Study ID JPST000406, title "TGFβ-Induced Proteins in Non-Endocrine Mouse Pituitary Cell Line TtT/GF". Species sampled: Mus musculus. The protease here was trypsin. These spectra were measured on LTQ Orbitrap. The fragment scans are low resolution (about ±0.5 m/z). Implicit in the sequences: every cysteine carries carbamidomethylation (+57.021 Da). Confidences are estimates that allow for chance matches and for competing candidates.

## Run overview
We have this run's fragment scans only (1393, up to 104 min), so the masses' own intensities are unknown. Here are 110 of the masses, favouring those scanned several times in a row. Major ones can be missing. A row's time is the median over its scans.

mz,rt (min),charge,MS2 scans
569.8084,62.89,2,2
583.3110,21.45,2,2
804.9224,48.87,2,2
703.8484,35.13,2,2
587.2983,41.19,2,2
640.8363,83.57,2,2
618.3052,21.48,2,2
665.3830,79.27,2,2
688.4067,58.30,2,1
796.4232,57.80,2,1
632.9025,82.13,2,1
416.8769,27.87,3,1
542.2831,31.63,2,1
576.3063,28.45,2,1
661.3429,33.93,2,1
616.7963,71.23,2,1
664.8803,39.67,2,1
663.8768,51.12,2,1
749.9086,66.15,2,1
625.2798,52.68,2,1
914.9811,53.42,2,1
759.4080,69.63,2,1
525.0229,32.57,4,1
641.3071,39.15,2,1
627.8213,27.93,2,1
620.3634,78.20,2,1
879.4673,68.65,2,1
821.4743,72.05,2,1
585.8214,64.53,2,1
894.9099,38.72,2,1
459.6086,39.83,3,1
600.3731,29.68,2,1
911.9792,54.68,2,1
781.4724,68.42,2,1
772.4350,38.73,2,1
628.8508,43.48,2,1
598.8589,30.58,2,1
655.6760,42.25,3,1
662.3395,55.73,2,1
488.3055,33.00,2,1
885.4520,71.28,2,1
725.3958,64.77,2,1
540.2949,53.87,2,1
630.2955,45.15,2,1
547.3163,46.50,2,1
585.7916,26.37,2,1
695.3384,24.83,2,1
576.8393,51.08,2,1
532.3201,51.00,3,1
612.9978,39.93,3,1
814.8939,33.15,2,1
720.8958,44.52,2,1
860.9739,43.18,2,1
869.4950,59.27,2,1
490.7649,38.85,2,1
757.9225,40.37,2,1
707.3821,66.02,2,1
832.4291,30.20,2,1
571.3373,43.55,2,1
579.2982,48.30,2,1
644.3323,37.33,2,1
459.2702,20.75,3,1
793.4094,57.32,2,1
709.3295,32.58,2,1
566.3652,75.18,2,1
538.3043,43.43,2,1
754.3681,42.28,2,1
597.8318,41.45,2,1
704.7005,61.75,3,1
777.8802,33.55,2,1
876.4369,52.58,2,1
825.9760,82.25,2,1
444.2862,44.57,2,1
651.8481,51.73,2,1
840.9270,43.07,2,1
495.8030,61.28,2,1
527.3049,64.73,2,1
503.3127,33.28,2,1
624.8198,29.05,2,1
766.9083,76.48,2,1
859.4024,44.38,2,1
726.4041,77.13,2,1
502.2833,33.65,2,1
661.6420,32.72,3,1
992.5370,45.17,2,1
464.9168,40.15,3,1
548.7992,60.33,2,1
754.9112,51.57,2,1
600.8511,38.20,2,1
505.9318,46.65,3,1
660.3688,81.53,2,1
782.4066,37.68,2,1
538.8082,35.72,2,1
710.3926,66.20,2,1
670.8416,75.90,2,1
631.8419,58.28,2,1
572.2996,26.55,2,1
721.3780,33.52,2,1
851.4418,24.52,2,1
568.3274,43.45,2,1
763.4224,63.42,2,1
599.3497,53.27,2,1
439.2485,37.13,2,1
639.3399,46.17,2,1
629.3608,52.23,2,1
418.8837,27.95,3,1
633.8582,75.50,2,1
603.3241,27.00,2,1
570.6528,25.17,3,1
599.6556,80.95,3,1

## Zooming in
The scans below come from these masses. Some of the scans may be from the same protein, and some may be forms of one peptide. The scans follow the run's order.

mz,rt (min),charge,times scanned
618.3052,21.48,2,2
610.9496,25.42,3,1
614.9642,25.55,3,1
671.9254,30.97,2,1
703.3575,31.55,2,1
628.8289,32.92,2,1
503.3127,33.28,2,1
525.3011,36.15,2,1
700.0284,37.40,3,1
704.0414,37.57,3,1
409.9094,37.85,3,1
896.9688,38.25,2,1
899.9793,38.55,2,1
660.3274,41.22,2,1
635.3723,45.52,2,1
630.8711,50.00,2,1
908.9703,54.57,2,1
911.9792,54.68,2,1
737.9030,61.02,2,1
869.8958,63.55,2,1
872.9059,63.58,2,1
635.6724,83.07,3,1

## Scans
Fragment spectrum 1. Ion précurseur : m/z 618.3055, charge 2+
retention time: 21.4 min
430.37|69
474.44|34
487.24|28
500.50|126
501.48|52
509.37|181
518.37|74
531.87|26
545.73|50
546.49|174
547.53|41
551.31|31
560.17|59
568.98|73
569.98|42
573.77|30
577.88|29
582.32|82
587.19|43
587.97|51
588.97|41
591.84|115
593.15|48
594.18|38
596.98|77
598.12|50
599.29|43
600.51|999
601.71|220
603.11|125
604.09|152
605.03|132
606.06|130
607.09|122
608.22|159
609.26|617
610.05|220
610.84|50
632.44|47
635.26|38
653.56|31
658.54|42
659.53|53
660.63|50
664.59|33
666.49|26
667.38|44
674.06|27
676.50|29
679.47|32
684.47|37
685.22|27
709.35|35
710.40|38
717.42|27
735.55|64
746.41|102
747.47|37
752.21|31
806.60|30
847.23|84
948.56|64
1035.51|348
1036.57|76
Call: VTSTTNMAYNK[Label:13C(6)] (confidence 0.99)
From: PDZ and LIM domain protein 5 (Pdlim5, Q8CI51)
Ion assignments: 609.26 precursor-18^2; 1035.51 y9; 509.37 y9-18^2; 746.41 y6; 847.23 y7; 1036.57 y9 13C; 430.37 y3; 948.56 y8; 632.44 y5; 747.47 y6 13C; 717.42 b7-18

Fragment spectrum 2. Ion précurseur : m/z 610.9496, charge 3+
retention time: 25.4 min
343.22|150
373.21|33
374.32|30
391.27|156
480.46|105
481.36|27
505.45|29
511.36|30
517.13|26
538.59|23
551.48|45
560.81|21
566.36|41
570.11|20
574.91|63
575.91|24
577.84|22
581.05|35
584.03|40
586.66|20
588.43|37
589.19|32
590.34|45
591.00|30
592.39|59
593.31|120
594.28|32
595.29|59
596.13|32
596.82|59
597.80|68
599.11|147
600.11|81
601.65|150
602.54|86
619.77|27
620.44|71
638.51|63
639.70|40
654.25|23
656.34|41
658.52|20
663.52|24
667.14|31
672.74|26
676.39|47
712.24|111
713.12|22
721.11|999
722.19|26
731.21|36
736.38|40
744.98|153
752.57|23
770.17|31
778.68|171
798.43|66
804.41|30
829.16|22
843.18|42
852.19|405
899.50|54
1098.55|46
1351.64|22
Call: KFDPMGQQTCSAHPAR (confidence 0.99)
From: H/ACA ribonucleoprotein complex subunit 3 (Nop10, Q9CQS2)
Ion assignments: 721.11 y13^2; 852.19 y15^2; 778.68 y14^2; 391.27 b3; 744.98 b13^2; 343.22 y3; 712.24 y13-18^2 or y13-17^2; 480.46 y4; 620.44 y6-18; 798.43 y7; 638.51 y6; 899.50 y8; 551.48 y5; 804.41 b7; 481.36 y4 13C; 1351.64 b12

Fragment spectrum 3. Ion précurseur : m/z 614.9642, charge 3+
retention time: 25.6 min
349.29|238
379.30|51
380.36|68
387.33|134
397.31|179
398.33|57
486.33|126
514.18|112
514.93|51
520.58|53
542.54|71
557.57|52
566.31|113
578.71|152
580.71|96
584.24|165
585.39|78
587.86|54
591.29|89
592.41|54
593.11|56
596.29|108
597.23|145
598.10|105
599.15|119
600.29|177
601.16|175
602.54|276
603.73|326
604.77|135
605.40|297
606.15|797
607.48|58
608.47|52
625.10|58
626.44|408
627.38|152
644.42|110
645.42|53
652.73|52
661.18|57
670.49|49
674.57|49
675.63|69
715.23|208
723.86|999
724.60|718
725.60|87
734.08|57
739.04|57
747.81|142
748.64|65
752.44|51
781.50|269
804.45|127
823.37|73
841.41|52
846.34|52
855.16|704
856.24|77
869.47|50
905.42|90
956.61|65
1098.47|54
Call: K[Label:13C(6)]FDPMGQQTCSAHPAR[Label:13C(6)] (confidence 0.99)
From: H/ACA ribonucleoprotein complex subunit 3 (Nop10, Q9CQS2)
Ion assignments: 723.86 y13^2; 855.16 y15^2; 626.44 y6-18; 781.50 y14^2; 349.29 y3; 397.31 b3; 600.29 b10^2; 627.38 y6-18 13C; 747.81 b13^2; 804.45 y7; 486.33 y4; 644.42 y6; 905.42 y8; 591.29 b10-18^2; 675.63 y12^2; 398.33 b3 13C; 645.42 y6 13C; 520.58 b9^2; 557.57 y5; 379.30 b3-18

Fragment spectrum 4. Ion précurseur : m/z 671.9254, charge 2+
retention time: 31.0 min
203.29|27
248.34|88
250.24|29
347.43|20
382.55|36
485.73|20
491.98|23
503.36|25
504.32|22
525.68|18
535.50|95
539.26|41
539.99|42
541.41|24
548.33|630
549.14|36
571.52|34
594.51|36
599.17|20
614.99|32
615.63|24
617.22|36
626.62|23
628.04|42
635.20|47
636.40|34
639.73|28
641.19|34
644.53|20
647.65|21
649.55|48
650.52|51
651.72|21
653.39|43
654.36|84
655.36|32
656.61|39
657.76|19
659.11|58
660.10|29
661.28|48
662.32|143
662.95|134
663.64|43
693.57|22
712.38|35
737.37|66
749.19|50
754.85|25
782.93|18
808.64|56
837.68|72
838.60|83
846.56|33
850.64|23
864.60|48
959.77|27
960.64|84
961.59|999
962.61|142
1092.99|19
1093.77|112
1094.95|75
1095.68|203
Call: LK[Label:13C(6)]K[Label:13C(6)]PDVDITAPK[Label:13C(6)] (confidence 0.99)
From: AHNAK nucleoprotein (Ahnak, E9Q616)
Ion assignments: 961.59 y9; 548.33 y10^2; 1095.68 y10; 962.61 y9 13C; 662.95 precursor-18^2; 1093.77 b10; 535.50 y5; 248.34 b2; 1094.95 b10 13C; 808.64 b7; 650.52 y6; 864.60 y8; 382.55 b3; 594.51 b5; 846.56 y8-18; 250.24 y2; 693.57 b6; 651.72 y6 13C

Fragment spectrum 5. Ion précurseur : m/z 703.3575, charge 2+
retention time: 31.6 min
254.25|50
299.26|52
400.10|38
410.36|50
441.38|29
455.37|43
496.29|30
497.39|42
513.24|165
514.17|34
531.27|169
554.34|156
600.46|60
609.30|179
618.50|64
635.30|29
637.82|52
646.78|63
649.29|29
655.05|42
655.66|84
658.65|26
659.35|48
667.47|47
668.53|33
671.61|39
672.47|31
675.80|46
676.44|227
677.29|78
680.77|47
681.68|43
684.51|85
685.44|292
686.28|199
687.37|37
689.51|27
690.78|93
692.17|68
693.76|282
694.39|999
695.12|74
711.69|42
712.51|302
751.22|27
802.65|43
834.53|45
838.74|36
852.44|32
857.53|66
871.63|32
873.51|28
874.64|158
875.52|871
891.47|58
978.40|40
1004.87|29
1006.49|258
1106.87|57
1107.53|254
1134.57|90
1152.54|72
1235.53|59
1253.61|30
Call: IGQTMYGTGSGVTK[Label:13C(6)] (confidence 0.99)
From: Interferon-induced, double-stranded RNA-activated protein kinase (Eif2ak2, Q03963)
Ion assignments: 875.52 y9; 712.51 y8; 1006.49 y10; 1107.53 y11; 676.44 b6-18; 609.30 y12-18^2; 531.27 b5; 513.24 b5-18; 554.34 y6; 1134.57 b12-18; 1152.54 b12; 857.53 y9-18; 646.78 y13^2; 891.47 b9-18; 299.26 b3; 254.25 y2; 410.36 y4; 497.39 y5; 978.40 b10-18; 400.10 b4; 852.44 b8; 1253.61 b13; 751.22 b7

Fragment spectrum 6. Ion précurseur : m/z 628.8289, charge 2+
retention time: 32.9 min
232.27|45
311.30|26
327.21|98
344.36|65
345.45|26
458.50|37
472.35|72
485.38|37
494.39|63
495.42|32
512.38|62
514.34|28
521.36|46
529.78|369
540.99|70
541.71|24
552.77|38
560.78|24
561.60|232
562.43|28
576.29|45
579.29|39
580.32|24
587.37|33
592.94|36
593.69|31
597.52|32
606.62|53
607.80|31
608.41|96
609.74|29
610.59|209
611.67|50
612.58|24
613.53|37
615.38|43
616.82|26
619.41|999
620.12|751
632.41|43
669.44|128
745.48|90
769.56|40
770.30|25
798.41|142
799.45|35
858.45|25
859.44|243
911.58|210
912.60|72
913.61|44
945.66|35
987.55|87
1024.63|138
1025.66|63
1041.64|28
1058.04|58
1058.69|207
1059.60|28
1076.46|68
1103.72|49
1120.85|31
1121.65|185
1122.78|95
Call: VVAQNICQYR[Label:13C(6)] (confidence 0.99)
From: Cell cycle and apoptosis regulator protein 2 (Ccar2, Q8VDP4)
Ion assignments: 619.41 precursor-18^2; 529.78 y8^2; 859.44 y6; 1058.69 y8; 327.21 y2-17; 608.41 b6-17; 745.48 y5; 987.55 y7; 472.35 y3; 344.36 y2; 512.38 b5; 615.38 y4-17; 632.41 y4; 1041.64 y8-17

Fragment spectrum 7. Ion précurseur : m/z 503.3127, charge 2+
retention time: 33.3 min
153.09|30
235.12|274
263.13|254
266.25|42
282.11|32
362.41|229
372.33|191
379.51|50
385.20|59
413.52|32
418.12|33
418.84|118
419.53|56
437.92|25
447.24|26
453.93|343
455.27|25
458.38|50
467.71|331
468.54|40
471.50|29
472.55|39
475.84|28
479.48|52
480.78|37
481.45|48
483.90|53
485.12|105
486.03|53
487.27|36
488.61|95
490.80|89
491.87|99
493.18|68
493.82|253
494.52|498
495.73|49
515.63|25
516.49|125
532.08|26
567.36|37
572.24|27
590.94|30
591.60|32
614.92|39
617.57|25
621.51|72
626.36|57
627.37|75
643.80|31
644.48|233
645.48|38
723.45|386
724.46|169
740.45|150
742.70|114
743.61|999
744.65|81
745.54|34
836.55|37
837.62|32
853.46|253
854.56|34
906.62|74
Call: VYVQHLLK[Label:13C(6)] (confidence 0.99)
From: NADPH--cytochrome P450 reductase (Por, P37040)
Ion assignments: 743.61 y6; 494.52 precursor-18^2; 723.45 b6-17; 453.93 y7^2; 235.12 a2; 263.13 b2; 853.46 b7; 644.48 y5; 362.41 b3 or y3-17; 372.33 y6^2; 724.46 b6-17 13C; 740.45 b6; 516.49 y4; 744.65 y6 13C; 906.62 y7; 379.51 y3; 266.25 y2; 645.48 y5 13C; 836.55 b7-17; 854.56 b7 13C; 153.09 y1

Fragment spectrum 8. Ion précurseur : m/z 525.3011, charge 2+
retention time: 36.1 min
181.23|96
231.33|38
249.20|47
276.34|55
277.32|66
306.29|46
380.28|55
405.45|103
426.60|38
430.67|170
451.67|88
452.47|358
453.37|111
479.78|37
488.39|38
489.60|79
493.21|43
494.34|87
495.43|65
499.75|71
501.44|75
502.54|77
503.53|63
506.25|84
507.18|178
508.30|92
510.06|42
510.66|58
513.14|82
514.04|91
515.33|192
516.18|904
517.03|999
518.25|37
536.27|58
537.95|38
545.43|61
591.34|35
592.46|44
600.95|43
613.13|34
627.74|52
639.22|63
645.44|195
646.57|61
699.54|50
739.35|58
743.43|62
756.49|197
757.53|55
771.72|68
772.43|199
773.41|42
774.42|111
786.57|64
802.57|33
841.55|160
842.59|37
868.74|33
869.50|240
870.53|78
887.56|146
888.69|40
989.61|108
Call: R[Label:13C(6)]LEMYGIR[Label:13C(6)] (confidence 0.99)
From: FERM, ARHGEF and pleckstrin domain-containing protein 1 (Farp1, F8VPU2)
Ion assignments: 516.18 precursor-18^2; 869.50 b7; 756.49 b6; 645.44 y5; 841.55 a7; 887.56 y7; 774.42 y6; 405.45 b3; 181.23 y1; 277.32 y2-17; 646.57 y5 13C; 536.27 b4; 739.35 b6-17; 699.54 b5; 888.69 y7 13C

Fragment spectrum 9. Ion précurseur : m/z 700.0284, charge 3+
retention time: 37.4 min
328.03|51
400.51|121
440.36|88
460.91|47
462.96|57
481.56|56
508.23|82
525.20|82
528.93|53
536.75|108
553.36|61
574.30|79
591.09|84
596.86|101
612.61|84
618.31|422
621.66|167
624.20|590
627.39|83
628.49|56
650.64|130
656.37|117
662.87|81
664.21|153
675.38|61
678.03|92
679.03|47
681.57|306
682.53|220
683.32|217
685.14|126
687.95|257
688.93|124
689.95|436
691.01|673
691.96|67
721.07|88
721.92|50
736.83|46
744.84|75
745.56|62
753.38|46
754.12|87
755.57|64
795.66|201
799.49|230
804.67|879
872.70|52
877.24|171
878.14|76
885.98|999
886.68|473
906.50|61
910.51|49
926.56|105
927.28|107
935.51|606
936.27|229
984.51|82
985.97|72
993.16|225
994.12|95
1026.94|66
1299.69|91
Call: LDVYTQWHQQPQTTKPK (confidence 0.99)
From: Isoform 3 of Palladin (Palld, Q9ET54-3) (or a close relative)
Ion assignments: 885.98 y14^2; 804.67 y13^2; 935.51 y15^2; 624.20 y15^3; 689.95 y11^2; 799.49 y7; 993.16 y16^2; 795.66 y13-18^2; 650.64 b10^2; 400.51 y7^2; 536.75 y13^3; 926.56 y15-18^2; 596.86 y10^2; 1299.69 b10; 754.12 y12^2 or b12-18^2; 591.09 y14^3; 906.50 b7; 328.03 b3; 910.51 y8-17

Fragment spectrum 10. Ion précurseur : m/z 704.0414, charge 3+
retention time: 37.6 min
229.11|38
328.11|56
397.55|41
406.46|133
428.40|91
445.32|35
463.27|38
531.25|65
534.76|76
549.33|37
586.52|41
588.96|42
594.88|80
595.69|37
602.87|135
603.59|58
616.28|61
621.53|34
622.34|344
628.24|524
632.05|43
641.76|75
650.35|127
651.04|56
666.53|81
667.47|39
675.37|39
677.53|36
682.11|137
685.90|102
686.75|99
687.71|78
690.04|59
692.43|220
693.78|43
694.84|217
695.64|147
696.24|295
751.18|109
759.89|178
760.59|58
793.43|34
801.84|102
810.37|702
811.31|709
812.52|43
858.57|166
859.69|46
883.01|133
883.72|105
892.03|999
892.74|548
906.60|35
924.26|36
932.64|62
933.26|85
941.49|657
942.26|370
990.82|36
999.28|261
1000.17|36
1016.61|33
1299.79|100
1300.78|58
Against scan 9, the neutral mass is about 12.04 Da heavier. Shared peaks include scan 9's b3, b7, b10 and b10^2. Moved by the same mass, divided by the ion's charge: scan 9's y7 to 811.31, y7^2 to 406.46, y10^2 to 602.87, y11^2 to 696.24, y13^2 to 810.37.
Call: LDVYTQWHQQPQTTK[Label:13C(6)]PK[Label:13C(6)] (confidence 0.99)
From: Isoform 3 of Palladin (Palld, Q9ET54-3) (or a close relative)
Ion assignments: 892.03 y14^2; 811.31 y7; 810.37 y13^2; 941.49 y15^2; 628.24 y15^3; 696.24 y11^2; 999.28 y16^2; 692.43 a6; 759.89 y12^2; 602.87 y10^2; 406.46 y7^2; 883.01 y14-18^2; 650.35 b10^2; 751.18 y12-18^2; 801.84 y13-18^2 or y13-17^2; 1299.79 b10; 666.53 y16^3; 1300.78 b10 13C; 328.11 b3; 229.11 b2; 463.27 a4; 906.60 b7; 793.43 y7-18

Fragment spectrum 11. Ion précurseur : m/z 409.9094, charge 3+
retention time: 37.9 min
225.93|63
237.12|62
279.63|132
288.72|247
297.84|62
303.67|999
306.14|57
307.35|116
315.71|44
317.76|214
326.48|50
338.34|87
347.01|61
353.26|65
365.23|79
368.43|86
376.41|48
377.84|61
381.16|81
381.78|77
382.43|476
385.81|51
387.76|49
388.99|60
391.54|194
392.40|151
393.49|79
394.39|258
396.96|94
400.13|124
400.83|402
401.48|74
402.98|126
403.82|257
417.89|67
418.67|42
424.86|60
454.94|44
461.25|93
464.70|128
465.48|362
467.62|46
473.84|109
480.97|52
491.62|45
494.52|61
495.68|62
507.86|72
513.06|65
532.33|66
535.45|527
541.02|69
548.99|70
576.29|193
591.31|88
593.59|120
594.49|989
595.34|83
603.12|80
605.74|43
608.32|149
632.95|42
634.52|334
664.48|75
Call: FK[Label:13C(6)]VPGVEASGPK[Label:13C(6)] (confidence 0.99)
From: AHNAK nucleoprotein (Ahnak, E9Q616)
Ion assignments: 594.49 y6; 535.45 b5; 382.43 b7^2; 465.48 y5; 634.52 b6; 394.39 y4; 317.76 b6^2; 307.35 y3; 473.84 y10^2; 595.34 y6 13C; 541.02 y11^2; 417.89 b8^2; 297.84 y6^2

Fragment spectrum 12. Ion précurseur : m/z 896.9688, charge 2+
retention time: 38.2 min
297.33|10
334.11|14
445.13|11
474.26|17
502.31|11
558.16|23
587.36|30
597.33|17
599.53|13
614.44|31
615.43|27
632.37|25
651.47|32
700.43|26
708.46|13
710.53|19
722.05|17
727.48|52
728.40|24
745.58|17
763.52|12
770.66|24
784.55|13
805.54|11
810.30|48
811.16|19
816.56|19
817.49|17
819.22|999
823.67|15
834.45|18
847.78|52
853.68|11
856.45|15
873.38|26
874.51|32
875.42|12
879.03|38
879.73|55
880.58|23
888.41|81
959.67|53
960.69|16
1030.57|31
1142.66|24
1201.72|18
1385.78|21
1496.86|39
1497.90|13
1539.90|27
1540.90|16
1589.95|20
Call: VGPPGPSGNAGPPGPPGPVGK (confidence 0.99)
From: Collagen alpha-1(I) chain (Col1a1, P11087)
Ion assignments: 819.22 y19^2; 959.67 y11; 847.78 y20^2; 874.51 b11-17; 651.47 y7; 1030.57 y12; 1539.90 y18; 873.38 b11-18; 632.37 b8-17; 770.66 y18^2; 1142.66 b14; 1385.78 y16; 834.45 b10; 1540.90 y18 13C; 960.69 y11 13C; 708.46 y8; 875.42 b11-17 13C; 805.54 y9

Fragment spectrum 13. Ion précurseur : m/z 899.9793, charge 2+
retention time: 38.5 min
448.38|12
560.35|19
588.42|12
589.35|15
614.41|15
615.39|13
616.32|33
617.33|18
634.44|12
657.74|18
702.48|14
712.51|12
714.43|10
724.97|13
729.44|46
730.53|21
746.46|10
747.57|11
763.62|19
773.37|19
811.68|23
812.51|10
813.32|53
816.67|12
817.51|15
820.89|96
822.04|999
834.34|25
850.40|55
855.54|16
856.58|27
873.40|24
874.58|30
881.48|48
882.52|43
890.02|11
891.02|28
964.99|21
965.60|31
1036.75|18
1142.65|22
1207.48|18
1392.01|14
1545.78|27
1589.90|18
Against scan 12, this peptide measures about 6.02 Da heavier. Recurring here: that scan's b10 and b14. Shifted by that mass, divided by the ion's charge: that scan's y9 to 811.68, y11 to 965.60, y18 to 1545.78, y19^2 to 822.04, y20^2 to 850.40.
Call: VGPPGPSGNAGPPGPPGPVGK[Label:13C(6)] (confidence 0.99)
From: Collagen alpha-1(I) chain (Col1a1, P11087)
Ion assignments: 822.04 y19^2; 850.40 y20^2; 965.60 y11; 874.58 b11-17; 891.02 precursor-18^2; 1545.78 y18; 834.34 b10; 873.40 b11-18; 811.68 y9; 1142.65 b14; 812.51 y9 13C

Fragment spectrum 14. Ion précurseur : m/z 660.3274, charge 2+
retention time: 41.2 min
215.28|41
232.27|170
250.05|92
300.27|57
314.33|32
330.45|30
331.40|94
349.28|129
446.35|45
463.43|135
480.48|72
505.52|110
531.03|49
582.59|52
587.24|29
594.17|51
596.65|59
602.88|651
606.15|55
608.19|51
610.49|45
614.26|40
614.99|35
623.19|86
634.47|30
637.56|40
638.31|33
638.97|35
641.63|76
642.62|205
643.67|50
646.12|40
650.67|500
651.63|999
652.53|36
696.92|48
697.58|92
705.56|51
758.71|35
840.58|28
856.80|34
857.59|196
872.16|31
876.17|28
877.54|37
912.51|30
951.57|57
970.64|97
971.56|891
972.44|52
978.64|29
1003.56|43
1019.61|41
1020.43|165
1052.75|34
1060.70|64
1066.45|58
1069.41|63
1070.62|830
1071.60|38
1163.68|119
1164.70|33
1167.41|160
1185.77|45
Call: DK[Label:13C(6)]VNCSFYFK[Label:13C(6)] (confidence 0.99)
From: Splicing factor U2AF 35 kDa subunit (U2af1, Q9D883) (or a close relative)
Ion assignments: 651.63 precursor-18^2; 971.56 y7; 1070.62 y8; 602.88 y9^2; 857.59 y6 or b7; 232.27 b2-18; 1020.43 b8; 1167.41 b9; 463.43 y3 or b4; 349.28 b3; 331.40 b3-18; 250.05 b2; 697.58 y5; 623.19 b5; 300.27 y2; 972.44 y7 13C; 610.49 y4; 1003.56 b8-17; 1071.60 y8 13C; 1052.75 y8-18

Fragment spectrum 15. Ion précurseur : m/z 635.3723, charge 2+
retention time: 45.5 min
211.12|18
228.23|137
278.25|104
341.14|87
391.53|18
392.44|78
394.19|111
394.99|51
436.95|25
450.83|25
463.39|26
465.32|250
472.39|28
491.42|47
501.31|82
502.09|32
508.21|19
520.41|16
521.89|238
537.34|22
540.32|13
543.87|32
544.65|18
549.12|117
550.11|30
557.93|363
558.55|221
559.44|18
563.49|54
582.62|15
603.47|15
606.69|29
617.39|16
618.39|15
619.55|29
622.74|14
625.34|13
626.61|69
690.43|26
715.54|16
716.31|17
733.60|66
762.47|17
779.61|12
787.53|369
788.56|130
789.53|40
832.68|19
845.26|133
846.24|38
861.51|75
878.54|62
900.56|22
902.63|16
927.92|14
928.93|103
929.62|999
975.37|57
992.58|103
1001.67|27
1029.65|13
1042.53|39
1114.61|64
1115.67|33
Call: LNIPVNQVNPR[Label:13C(6)] (confidence 0.99)
From: Sodium/potassium-transporting ATPase subunit alpha-1 (Atp1a1, Q8VDN2)
Ion assignments: 929.62 y8; 465.32 y8^2; 521.89 y9^2; 228.23 b2; 278.25 y2; 992.58 b9; 341.14 b3; 392.44 y3; 861.51 b8-17; 626.61 precursor-18^2; 733.60 y6; 878.54 b8; 491.42 y4; 1042.53 y9; 619.55 y5; 537.34 b5

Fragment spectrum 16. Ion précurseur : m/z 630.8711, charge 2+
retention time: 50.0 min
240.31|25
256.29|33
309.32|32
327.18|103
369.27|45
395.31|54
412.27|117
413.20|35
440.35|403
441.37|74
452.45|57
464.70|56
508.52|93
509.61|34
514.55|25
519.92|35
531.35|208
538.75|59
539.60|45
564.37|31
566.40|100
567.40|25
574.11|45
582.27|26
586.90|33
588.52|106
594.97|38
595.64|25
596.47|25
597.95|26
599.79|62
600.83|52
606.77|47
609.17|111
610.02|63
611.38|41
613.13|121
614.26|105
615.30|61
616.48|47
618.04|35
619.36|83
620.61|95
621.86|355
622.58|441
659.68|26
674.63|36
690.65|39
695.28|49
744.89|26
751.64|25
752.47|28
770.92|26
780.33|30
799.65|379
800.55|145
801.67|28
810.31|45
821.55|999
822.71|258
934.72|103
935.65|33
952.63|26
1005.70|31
Call: ALAALPSAGSLQR[Label:13C(6)] (confidence 0.99)
From: Protein scribble homolog (Scrib, Q80U72)
Ion assignments: 821.55 y8; 440.35 b5; 621.86 precursor-18^2; 822.71 y8 13C; 412.27 a5; 327.18 b4; 934.72 y9 or b11-18; 566.40 y5; 619.36 y6-18; 441.37 b5 13C; 256.29 b3; 1005.70 y10; 752.47 b9; 952.63 b11; 596.47 a7; 567.40 y5 13C

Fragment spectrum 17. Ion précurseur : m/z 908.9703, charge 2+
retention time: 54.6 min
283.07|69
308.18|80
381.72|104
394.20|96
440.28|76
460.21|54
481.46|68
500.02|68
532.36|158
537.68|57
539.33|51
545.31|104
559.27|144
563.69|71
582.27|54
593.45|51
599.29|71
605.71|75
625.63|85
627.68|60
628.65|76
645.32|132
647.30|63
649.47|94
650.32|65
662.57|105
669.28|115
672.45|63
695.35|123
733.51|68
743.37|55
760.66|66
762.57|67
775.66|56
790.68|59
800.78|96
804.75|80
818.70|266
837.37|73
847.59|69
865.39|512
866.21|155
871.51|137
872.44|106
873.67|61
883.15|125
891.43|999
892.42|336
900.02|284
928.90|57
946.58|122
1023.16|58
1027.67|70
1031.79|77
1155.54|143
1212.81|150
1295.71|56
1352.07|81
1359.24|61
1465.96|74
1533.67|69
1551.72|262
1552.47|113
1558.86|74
Call: HQSLGGQYGVQGFPTIK (confidence 0.99)
From: Protein disulfide-isomerase A6 (Pdia6, Q3TML0)
Ion assignments: 900.02 precursor-18^2; 1551.72 y15; 1212.81 b12; 1155.54 b11; 871.51 b8; 645.32 y6-17; 946.58 y9; 662.57 y6; 1352.07 y13; 440.28 y4-18; 1027.67 b10; 790.68 y7

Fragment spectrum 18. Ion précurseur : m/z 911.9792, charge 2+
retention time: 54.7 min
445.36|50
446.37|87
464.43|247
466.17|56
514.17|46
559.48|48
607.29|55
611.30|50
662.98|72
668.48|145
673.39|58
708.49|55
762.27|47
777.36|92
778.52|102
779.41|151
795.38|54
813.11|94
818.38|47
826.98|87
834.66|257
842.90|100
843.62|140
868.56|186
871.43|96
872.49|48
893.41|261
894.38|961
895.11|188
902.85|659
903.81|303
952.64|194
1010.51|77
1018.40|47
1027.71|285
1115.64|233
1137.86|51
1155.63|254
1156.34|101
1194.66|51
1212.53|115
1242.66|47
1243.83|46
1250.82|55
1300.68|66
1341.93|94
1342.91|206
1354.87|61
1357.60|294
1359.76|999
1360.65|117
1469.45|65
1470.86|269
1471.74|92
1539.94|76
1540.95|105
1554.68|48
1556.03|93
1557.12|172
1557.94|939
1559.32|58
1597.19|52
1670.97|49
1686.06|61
Against scan 17, the neutral mass is about 6.02 Da heavier. Recurring here: scan 17's b8, b10, b11 and b12. Shifted by that mass: scan 17's y6 to 668.48, y9 to 952.64, y15 to 1557.94.
Call: HQSLGGQYGVQGFPTIK[Label:13C(6)] (confidence 0.99)
From: Protein disulfide-isomerase A6 (Pdia6, Q3TML0)
Ion assignments: 1359.76 b13; 1557.94 y15; 902.85 precursor-18^2; 1027.71 b10; 1470.86 y14; 834.66 y16-18^2; 1155.63 b11; 464.43 y4; 1115.64 y10; 952.64 y9; 668.48 y6; 843.62 y16^2; 1360.65 b13 13C; 1212.53 b12; 778.52 y7-18; 871.43 b8; 1471.74 y14 13C; 446.37 y4-18; 1010.51 b10-17; 1300.68 y12; 1686.06 y16; 466.17 b4; 708.49 b7; 1194.66 b12-18; 1670.97 b16; 872.49 b8 13C

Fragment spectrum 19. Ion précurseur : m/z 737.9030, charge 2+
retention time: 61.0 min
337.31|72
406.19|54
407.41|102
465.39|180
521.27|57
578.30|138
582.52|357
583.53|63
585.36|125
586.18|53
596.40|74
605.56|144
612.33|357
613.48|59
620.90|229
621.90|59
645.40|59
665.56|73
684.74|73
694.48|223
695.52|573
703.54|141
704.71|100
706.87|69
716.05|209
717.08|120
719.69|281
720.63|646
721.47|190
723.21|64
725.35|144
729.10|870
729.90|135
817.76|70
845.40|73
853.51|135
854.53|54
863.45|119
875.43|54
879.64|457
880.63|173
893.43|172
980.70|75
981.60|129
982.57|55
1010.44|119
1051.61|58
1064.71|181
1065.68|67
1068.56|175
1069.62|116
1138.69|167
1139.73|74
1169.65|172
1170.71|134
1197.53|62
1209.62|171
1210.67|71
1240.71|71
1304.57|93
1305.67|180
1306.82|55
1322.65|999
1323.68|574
Call: AYATSQQIFQAIK[Label:13C(6)] (confidence 0.99)
From: MICOS complex subunit Mic27 (Apool, Q78IK4)
Ion assignments: 1322.65 b12; 729.10 precursor-18^2; 1323.68 b12 13C; 612.33 y5; 620.90 y11^2; 465.39 y4; 1305.67 b12-17; 1068.56 y9; 1169.65 y10; 1209.62 b11; 725.35 y6; 853.51 y7; 1170.71 y10 13C; 981.60 y8; 585.36 y10^2; 863.45 b8; 1010.44 b9; 1069.62 y9 13C; 1304.57 b12-18; 845.40 b8-18; 337.31 y3; 1240.71 y11; 1210.67 b11 13C; 613.48 y5 13C; 1051.61 y9-17; 1306.82 b12-17 13C; 854.53 y7 13C

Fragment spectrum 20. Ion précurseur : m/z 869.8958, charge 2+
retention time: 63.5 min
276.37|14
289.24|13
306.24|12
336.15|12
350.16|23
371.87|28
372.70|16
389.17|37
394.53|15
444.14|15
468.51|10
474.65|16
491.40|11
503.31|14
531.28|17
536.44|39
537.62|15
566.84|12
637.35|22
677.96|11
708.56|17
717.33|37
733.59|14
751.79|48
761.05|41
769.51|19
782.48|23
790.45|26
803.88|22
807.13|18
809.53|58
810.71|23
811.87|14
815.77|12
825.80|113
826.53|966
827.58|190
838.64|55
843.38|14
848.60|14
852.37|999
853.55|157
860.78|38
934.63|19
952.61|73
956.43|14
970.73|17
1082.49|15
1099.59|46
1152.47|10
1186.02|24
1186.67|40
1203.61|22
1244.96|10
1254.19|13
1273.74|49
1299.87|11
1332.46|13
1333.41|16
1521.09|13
Call: AFSCSSFNSNTFLTR (confidence 0.99)
From: Ran GTPase-activating protein 1 (Rangap1, P46061)
Ion assignments: 825.80 y14-18^2; 952.61 y8; 838.64 y7; 1273.74 y11; 1099.59 y9; 761.05 y13^2; 536.44 y4; 717.33 y12^2; 389.17 y3; 1203.61 b11; 537.62 y4 13C

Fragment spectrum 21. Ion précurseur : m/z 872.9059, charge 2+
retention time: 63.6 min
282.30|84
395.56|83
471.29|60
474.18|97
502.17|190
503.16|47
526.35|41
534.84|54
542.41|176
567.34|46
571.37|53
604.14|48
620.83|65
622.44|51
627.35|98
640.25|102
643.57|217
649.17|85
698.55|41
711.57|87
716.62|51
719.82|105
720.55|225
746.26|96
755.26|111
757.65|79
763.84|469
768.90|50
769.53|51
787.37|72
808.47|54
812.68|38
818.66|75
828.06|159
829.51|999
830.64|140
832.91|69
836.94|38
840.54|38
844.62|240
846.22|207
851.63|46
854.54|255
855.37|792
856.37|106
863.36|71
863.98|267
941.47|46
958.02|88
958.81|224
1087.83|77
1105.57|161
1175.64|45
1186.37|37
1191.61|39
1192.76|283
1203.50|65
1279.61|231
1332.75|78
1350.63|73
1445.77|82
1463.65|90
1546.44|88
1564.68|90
Relative to scan 20, the neutral mass is about 6.02 Da heavier. Recurring here: that scan's b11. Moved by the same mass: that scan's y3 to 395.56, y4 to 542.41, y7 to 844.62, y8 to 958.81, y9 to 1105.57.
Call: AFSCSSFNSNTFLTR[Label:13C(6)] (confidence 0.99)
From: Ran GTPase-activating protein 1 (Rangap1, P46061)
Ion assignments: 763.84 y13^2; 1192.76 y10; 863.98 precursor-18^2; 844.62 y7; 1279.61 y11; 720.55 y12^2; 958.81 y8; 643.57 y5; 542.41 y4; 1105.57 y9; 640.25 b6; 1564.68 b14; 1463.65 b13; 711.57 y12-18^2; 282.30 y2; 395.56 y3; 1445.77 b13-18; 757.65 y6; 1332.75 b12-18; 1350.63 b12; 787.37 b7; 1203.50 b11; 769.53 b7-18; 622.44 b6-18; 941.47 y8-17; 1186.37 b11-17

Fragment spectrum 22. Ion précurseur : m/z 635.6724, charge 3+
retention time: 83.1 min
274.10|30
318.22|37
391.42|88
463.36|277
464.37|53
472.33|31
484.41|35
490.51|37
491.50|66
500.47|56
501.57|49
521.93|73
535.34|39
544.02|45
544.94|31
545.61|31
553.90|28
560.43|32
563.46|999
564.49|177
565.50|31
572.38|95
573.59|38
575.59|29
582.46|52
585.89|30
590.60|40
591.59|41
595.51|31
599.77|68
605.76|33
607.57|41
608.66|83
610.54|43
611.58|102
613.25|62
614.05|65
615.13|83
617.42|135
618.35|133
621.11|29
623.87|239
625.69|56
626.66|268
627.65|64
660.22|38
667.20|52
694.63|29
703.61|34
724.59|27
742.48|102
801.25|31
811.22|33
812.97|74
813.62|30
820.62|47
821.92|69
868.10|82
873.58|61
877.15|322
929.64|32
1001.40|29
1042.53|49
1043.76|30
Call: AGK[Label:13C(6)]PVICATQMLESM[Oxidation]IK[Label:13C(6)] (confidence 0.80); alternatively AGK[Label:13C(6)]PVICATQM[Oxidation]LESMIK[Label:13C(6)] (confidence 0.20)
From: Pyruvate kinase PKM (Pkm, P52480)
Ion assignments, assuming the first: 877.15 b16^2; 742.48 y6; 572.38 b6; 868.10 b16-18^2; 873.58 y7; 500.47 y4; 582.46 b11^2; 820.62 b15^2; 703.61 b13^2

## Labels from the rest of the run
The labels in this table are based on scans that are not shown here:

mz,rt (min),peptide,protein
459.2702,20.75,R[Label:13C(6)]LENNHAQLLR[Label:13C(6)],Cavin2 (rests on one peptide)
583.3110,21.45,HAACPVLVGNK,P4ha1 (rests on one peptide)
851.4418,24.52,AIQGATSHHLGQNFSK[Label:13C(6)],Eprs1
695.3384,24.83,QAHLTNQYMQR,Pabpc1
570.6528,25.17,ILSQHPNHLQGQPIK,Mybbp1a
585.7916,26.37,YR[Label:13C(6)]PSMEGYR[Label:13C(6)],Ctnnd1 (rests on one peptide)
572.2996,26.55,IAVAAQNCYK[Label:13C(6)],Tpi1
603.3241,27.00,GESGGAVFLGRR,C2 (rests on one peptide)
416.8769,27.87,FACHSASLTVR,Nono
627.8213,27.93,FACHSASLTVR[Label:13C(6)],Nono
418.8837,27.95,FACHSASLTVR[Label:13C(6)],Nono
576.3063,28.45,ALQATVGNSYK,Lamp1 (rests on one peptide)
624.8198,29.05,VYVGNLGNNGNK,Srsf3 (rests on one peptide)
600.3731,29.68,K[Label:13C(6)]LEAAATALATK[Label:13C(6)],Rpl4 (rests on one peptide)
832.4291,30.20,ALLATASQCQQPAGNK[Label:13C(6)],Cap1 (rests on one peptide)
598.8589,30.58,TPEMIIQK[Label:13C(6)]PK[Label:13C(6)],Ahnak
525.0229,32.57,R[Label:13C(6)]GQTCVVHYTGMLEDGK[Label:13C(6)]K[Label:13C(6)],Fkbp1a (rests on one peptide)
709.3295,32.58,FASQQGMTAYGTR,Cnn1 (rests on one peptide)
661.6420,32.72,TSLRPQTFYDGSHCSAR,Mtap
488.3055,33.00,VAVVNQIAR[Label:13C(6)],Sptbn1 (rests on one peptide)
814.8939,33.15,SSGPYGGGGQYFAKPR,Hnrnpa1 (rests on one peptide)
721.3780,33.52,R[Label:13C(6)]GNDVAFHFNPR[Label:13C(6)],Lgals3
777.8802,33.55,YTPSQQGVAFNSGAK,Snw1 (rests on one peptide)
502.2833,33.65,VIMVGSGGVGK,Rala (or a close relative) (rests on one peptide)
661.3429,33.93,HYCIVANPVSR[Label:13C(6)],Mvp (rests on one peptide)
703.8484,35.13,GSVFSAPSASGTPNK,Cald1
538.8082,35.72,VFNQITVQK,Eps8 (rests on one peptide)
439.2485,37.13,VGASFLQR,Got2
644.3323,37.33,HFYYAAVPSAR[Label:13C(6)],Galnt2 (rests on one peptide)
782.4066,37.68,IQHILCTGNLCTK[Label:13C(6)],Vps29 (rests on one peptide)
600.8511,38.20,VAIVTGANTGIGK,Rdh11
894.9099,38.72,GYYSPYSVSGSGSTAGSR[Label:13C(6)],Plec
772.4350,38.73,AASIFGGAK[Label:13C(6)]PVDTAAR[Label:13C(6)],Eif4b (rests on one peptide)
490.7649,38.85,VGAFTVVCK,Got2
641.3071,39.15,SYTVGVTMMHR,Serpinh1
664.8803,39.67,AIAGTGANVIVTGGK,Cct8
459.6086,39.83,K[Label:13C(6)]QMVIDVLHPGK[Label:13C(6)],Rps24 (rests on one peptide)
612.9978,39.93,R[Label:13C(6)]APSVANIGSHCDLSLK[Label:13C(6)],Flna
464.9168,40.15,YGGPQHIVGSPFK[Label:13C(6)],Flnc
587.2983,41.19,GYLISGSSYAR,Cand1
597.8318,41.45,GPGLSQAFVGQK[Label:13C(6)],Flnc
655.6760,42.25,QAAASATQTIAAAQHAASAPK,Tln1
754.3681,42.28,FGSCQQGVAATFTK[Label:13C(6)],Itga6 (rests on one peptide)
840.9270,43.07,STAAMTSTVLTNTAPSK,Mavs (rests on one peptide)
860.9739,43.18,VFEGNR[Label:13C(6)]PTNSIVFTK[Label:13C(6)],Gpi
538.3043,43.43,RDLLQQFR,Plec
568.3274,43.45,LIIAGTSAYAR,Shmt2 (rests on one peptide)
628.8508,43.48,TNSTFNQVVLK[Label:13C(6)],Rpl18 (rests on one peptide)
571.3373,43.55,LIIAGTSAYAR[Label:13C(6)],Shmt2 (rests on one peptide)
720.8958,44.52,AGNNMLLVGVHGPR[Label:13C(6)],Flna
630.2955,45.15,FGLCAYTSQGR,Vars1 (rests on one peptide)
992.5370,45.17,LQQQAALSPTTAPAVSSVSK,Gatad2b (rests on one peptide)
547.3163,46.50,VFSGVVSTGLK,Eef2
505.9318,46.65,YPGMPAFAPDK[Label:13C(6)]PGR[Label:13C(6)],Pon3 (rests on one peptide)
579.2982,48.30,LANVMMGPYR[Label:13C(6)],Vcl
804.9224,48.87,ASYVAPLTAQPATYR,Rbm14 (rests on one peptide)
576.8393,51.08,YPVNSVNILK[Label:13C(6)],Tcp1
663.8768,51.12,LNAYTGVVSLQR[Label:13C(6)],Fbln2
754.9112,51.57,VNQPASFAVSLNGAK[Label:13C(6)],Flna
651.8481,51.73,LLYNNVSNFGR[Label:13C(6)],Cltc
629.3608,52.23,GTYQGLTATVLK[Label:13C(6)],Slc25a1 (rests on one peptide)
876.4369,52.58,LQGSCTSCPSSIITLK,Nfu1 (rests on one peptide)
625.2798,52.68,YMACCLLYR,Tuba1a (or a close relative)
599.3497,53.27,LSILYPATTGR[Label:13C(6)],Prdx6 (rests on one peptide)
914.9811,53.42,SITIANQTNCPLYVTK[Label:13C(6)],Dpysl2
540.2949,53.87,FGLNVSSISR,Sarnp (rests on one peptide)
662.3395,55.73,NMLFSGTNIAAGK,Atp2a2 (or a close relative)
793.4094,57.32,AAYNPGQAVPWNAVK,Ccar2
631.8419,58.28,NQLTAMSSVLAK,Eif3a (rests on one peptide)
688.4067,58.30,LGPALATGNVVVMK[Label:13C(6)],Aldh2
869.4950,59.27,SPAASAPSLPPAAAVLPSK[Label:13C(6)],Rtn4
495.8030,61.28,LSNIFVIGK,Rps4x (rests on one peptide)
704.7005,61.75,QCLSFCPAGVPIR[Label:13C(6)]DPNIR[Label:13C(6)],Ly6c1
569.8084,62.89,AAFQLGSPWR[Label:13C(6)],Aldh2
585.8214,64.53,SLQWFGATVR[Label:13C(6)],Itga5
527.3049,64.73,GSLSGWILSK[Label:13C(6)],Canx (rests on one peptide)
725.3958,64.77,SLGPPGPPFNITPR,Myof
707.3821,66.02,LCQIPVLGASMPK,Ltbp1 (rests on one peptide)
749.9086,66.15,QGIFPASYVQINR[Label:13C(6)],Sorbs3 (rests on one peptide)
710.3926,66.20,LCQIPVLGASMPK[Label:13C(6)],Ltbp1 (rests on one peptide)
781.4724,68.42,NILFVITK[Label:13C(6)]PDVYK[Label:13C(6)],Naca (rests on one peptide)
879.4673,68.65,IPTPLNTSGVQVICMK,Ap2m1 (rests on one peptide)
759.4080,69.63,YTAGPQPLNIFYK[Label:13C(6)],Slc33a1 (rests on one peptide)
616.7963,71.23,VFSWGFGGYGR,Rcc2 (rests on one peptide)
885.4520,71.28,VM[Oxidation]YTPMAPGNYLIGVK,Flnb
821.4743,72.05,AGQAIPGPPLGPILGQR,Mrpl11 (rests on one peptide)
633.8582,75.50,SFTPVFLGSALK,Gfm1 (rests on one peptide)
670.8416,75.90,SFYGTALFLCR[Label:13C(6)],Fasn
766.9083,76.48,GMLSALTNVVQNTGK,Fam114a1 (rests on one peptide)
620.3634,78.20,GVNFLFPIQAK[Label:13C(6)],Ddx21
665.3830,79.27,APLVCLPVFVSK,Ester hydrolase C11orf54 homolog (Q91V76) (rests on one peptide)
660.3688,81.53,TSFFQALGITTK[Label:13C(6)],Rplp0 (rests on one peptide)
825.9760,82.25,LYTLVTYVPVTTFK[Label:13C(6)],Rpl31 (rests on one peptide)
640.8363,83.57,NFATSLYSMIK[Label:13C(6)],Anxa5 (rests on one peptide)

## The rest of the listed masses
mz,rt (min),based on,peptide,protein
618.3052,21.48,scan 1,VTSTTNMAYNK[Label:13C(6)],Pdlim5
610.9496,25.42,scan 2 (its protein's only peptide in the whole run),KFDPMGQQTCSAHPAR,Nop10 (rests on one peptide)
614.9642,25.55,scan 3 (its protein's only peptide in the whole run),K[Label:13C(6)]FDPMGQQTCSAHPAR[Label:13C(6)],Nop10 (rests on one peptide)
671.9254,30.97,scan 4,LK[Label:13C(6)]K[Label:13C(6)]PDVDITAPK[Label:13C(6)],Ahnak
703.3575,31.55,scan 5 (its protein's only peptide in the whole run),IGQTMYGTGSGVTK[Label:13C(6)],Eif2ak2 (rests on one peptide)
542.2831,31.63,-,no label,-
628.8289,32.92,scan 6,VVAQNICQYR[Label:13C(6)],Ccar2
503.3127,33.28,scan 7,VYVQHLLK[Label:13C(6)],Por
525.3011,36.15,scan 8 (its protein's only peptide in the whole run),R[Label:13C(6)]LEMYGIR[Label:13C(6)],Farp1 (rests on one peptide)
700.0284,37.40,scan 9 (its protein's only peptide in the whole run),LDVYTQWHQQPQTTKPK,Palld (or a close relative) (rests on one peptide)
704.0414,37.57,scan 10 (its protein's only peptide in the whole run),LDVYTQWHQQPQTTK[Label:13C(6)]PK[Label:13C(6)],Palld (or a close relative) (rests on one peptide)
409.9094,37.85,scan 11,FK[Label:13C(6)]VPGVEASGPK[Label:13C(6)],Ahnak
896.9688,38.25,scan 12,VGPPGPSGNAGPPGPPGPVGK,Col1a1
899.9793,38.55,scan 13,VGPPGPSGNAGPPGPPGPVGK[Label:13C(6)],Col1a1
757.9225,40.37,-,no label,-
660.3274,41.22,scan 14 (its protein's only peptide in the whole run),DK[Label:13C(6)]VNCSFYFK[Label:13C(6)],U2af1 (or a close relative) (rests on one peptide)
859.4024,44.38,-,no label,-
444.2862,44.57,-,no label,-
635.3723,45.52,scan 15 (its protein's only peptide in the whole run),LNIPVNQVNPR[Label:13C(6)],Atp1a1 (rests on one peptide)
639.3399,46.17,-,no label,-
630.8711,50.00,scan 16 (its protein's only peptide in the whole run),ALAALPSAGSLQR[Label:13C(6)],Scrib (rests on one peptide)
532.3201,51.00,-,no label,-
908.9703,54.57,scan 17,HQSLGGQYGVQGFPTIK,Pdia6
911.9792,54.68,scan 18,HQSLGGQYGVQGFPTIK[Label:13C(6)],Pdia6
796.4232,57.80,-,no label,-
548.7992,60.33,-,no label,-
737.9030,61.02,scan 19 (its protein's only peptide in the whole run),AYATSQQIFQAIK[Label:13C(6)],Apool (rests on one peptide)
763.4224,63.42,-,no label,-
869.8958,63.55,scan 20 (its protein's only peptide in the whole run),AFSCSSFNSNTFLTR,Rangap1 (rests on one peptide)
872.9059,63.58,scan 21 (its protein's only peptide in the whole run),AFSCSSFNSNTFLTR[Label:13C(6)],Rangap1 (rests on one peptide)
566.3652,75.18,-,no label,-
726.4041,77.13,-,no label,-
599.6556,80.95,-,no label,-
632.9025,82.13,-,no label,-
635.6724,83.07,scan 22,AGK[Label:13C(6)]PVICATQMLESM[Oxidation]IK[Label:13C(6)] (site uncertain),Pkm

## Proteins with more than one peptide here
- Scans 4 and 11: 2 peptides of AHNAK nucleoprotein (Ahnak, E9Q616). These scans cover residues 3101-3112 and 4923-4934 of its 5656 residues.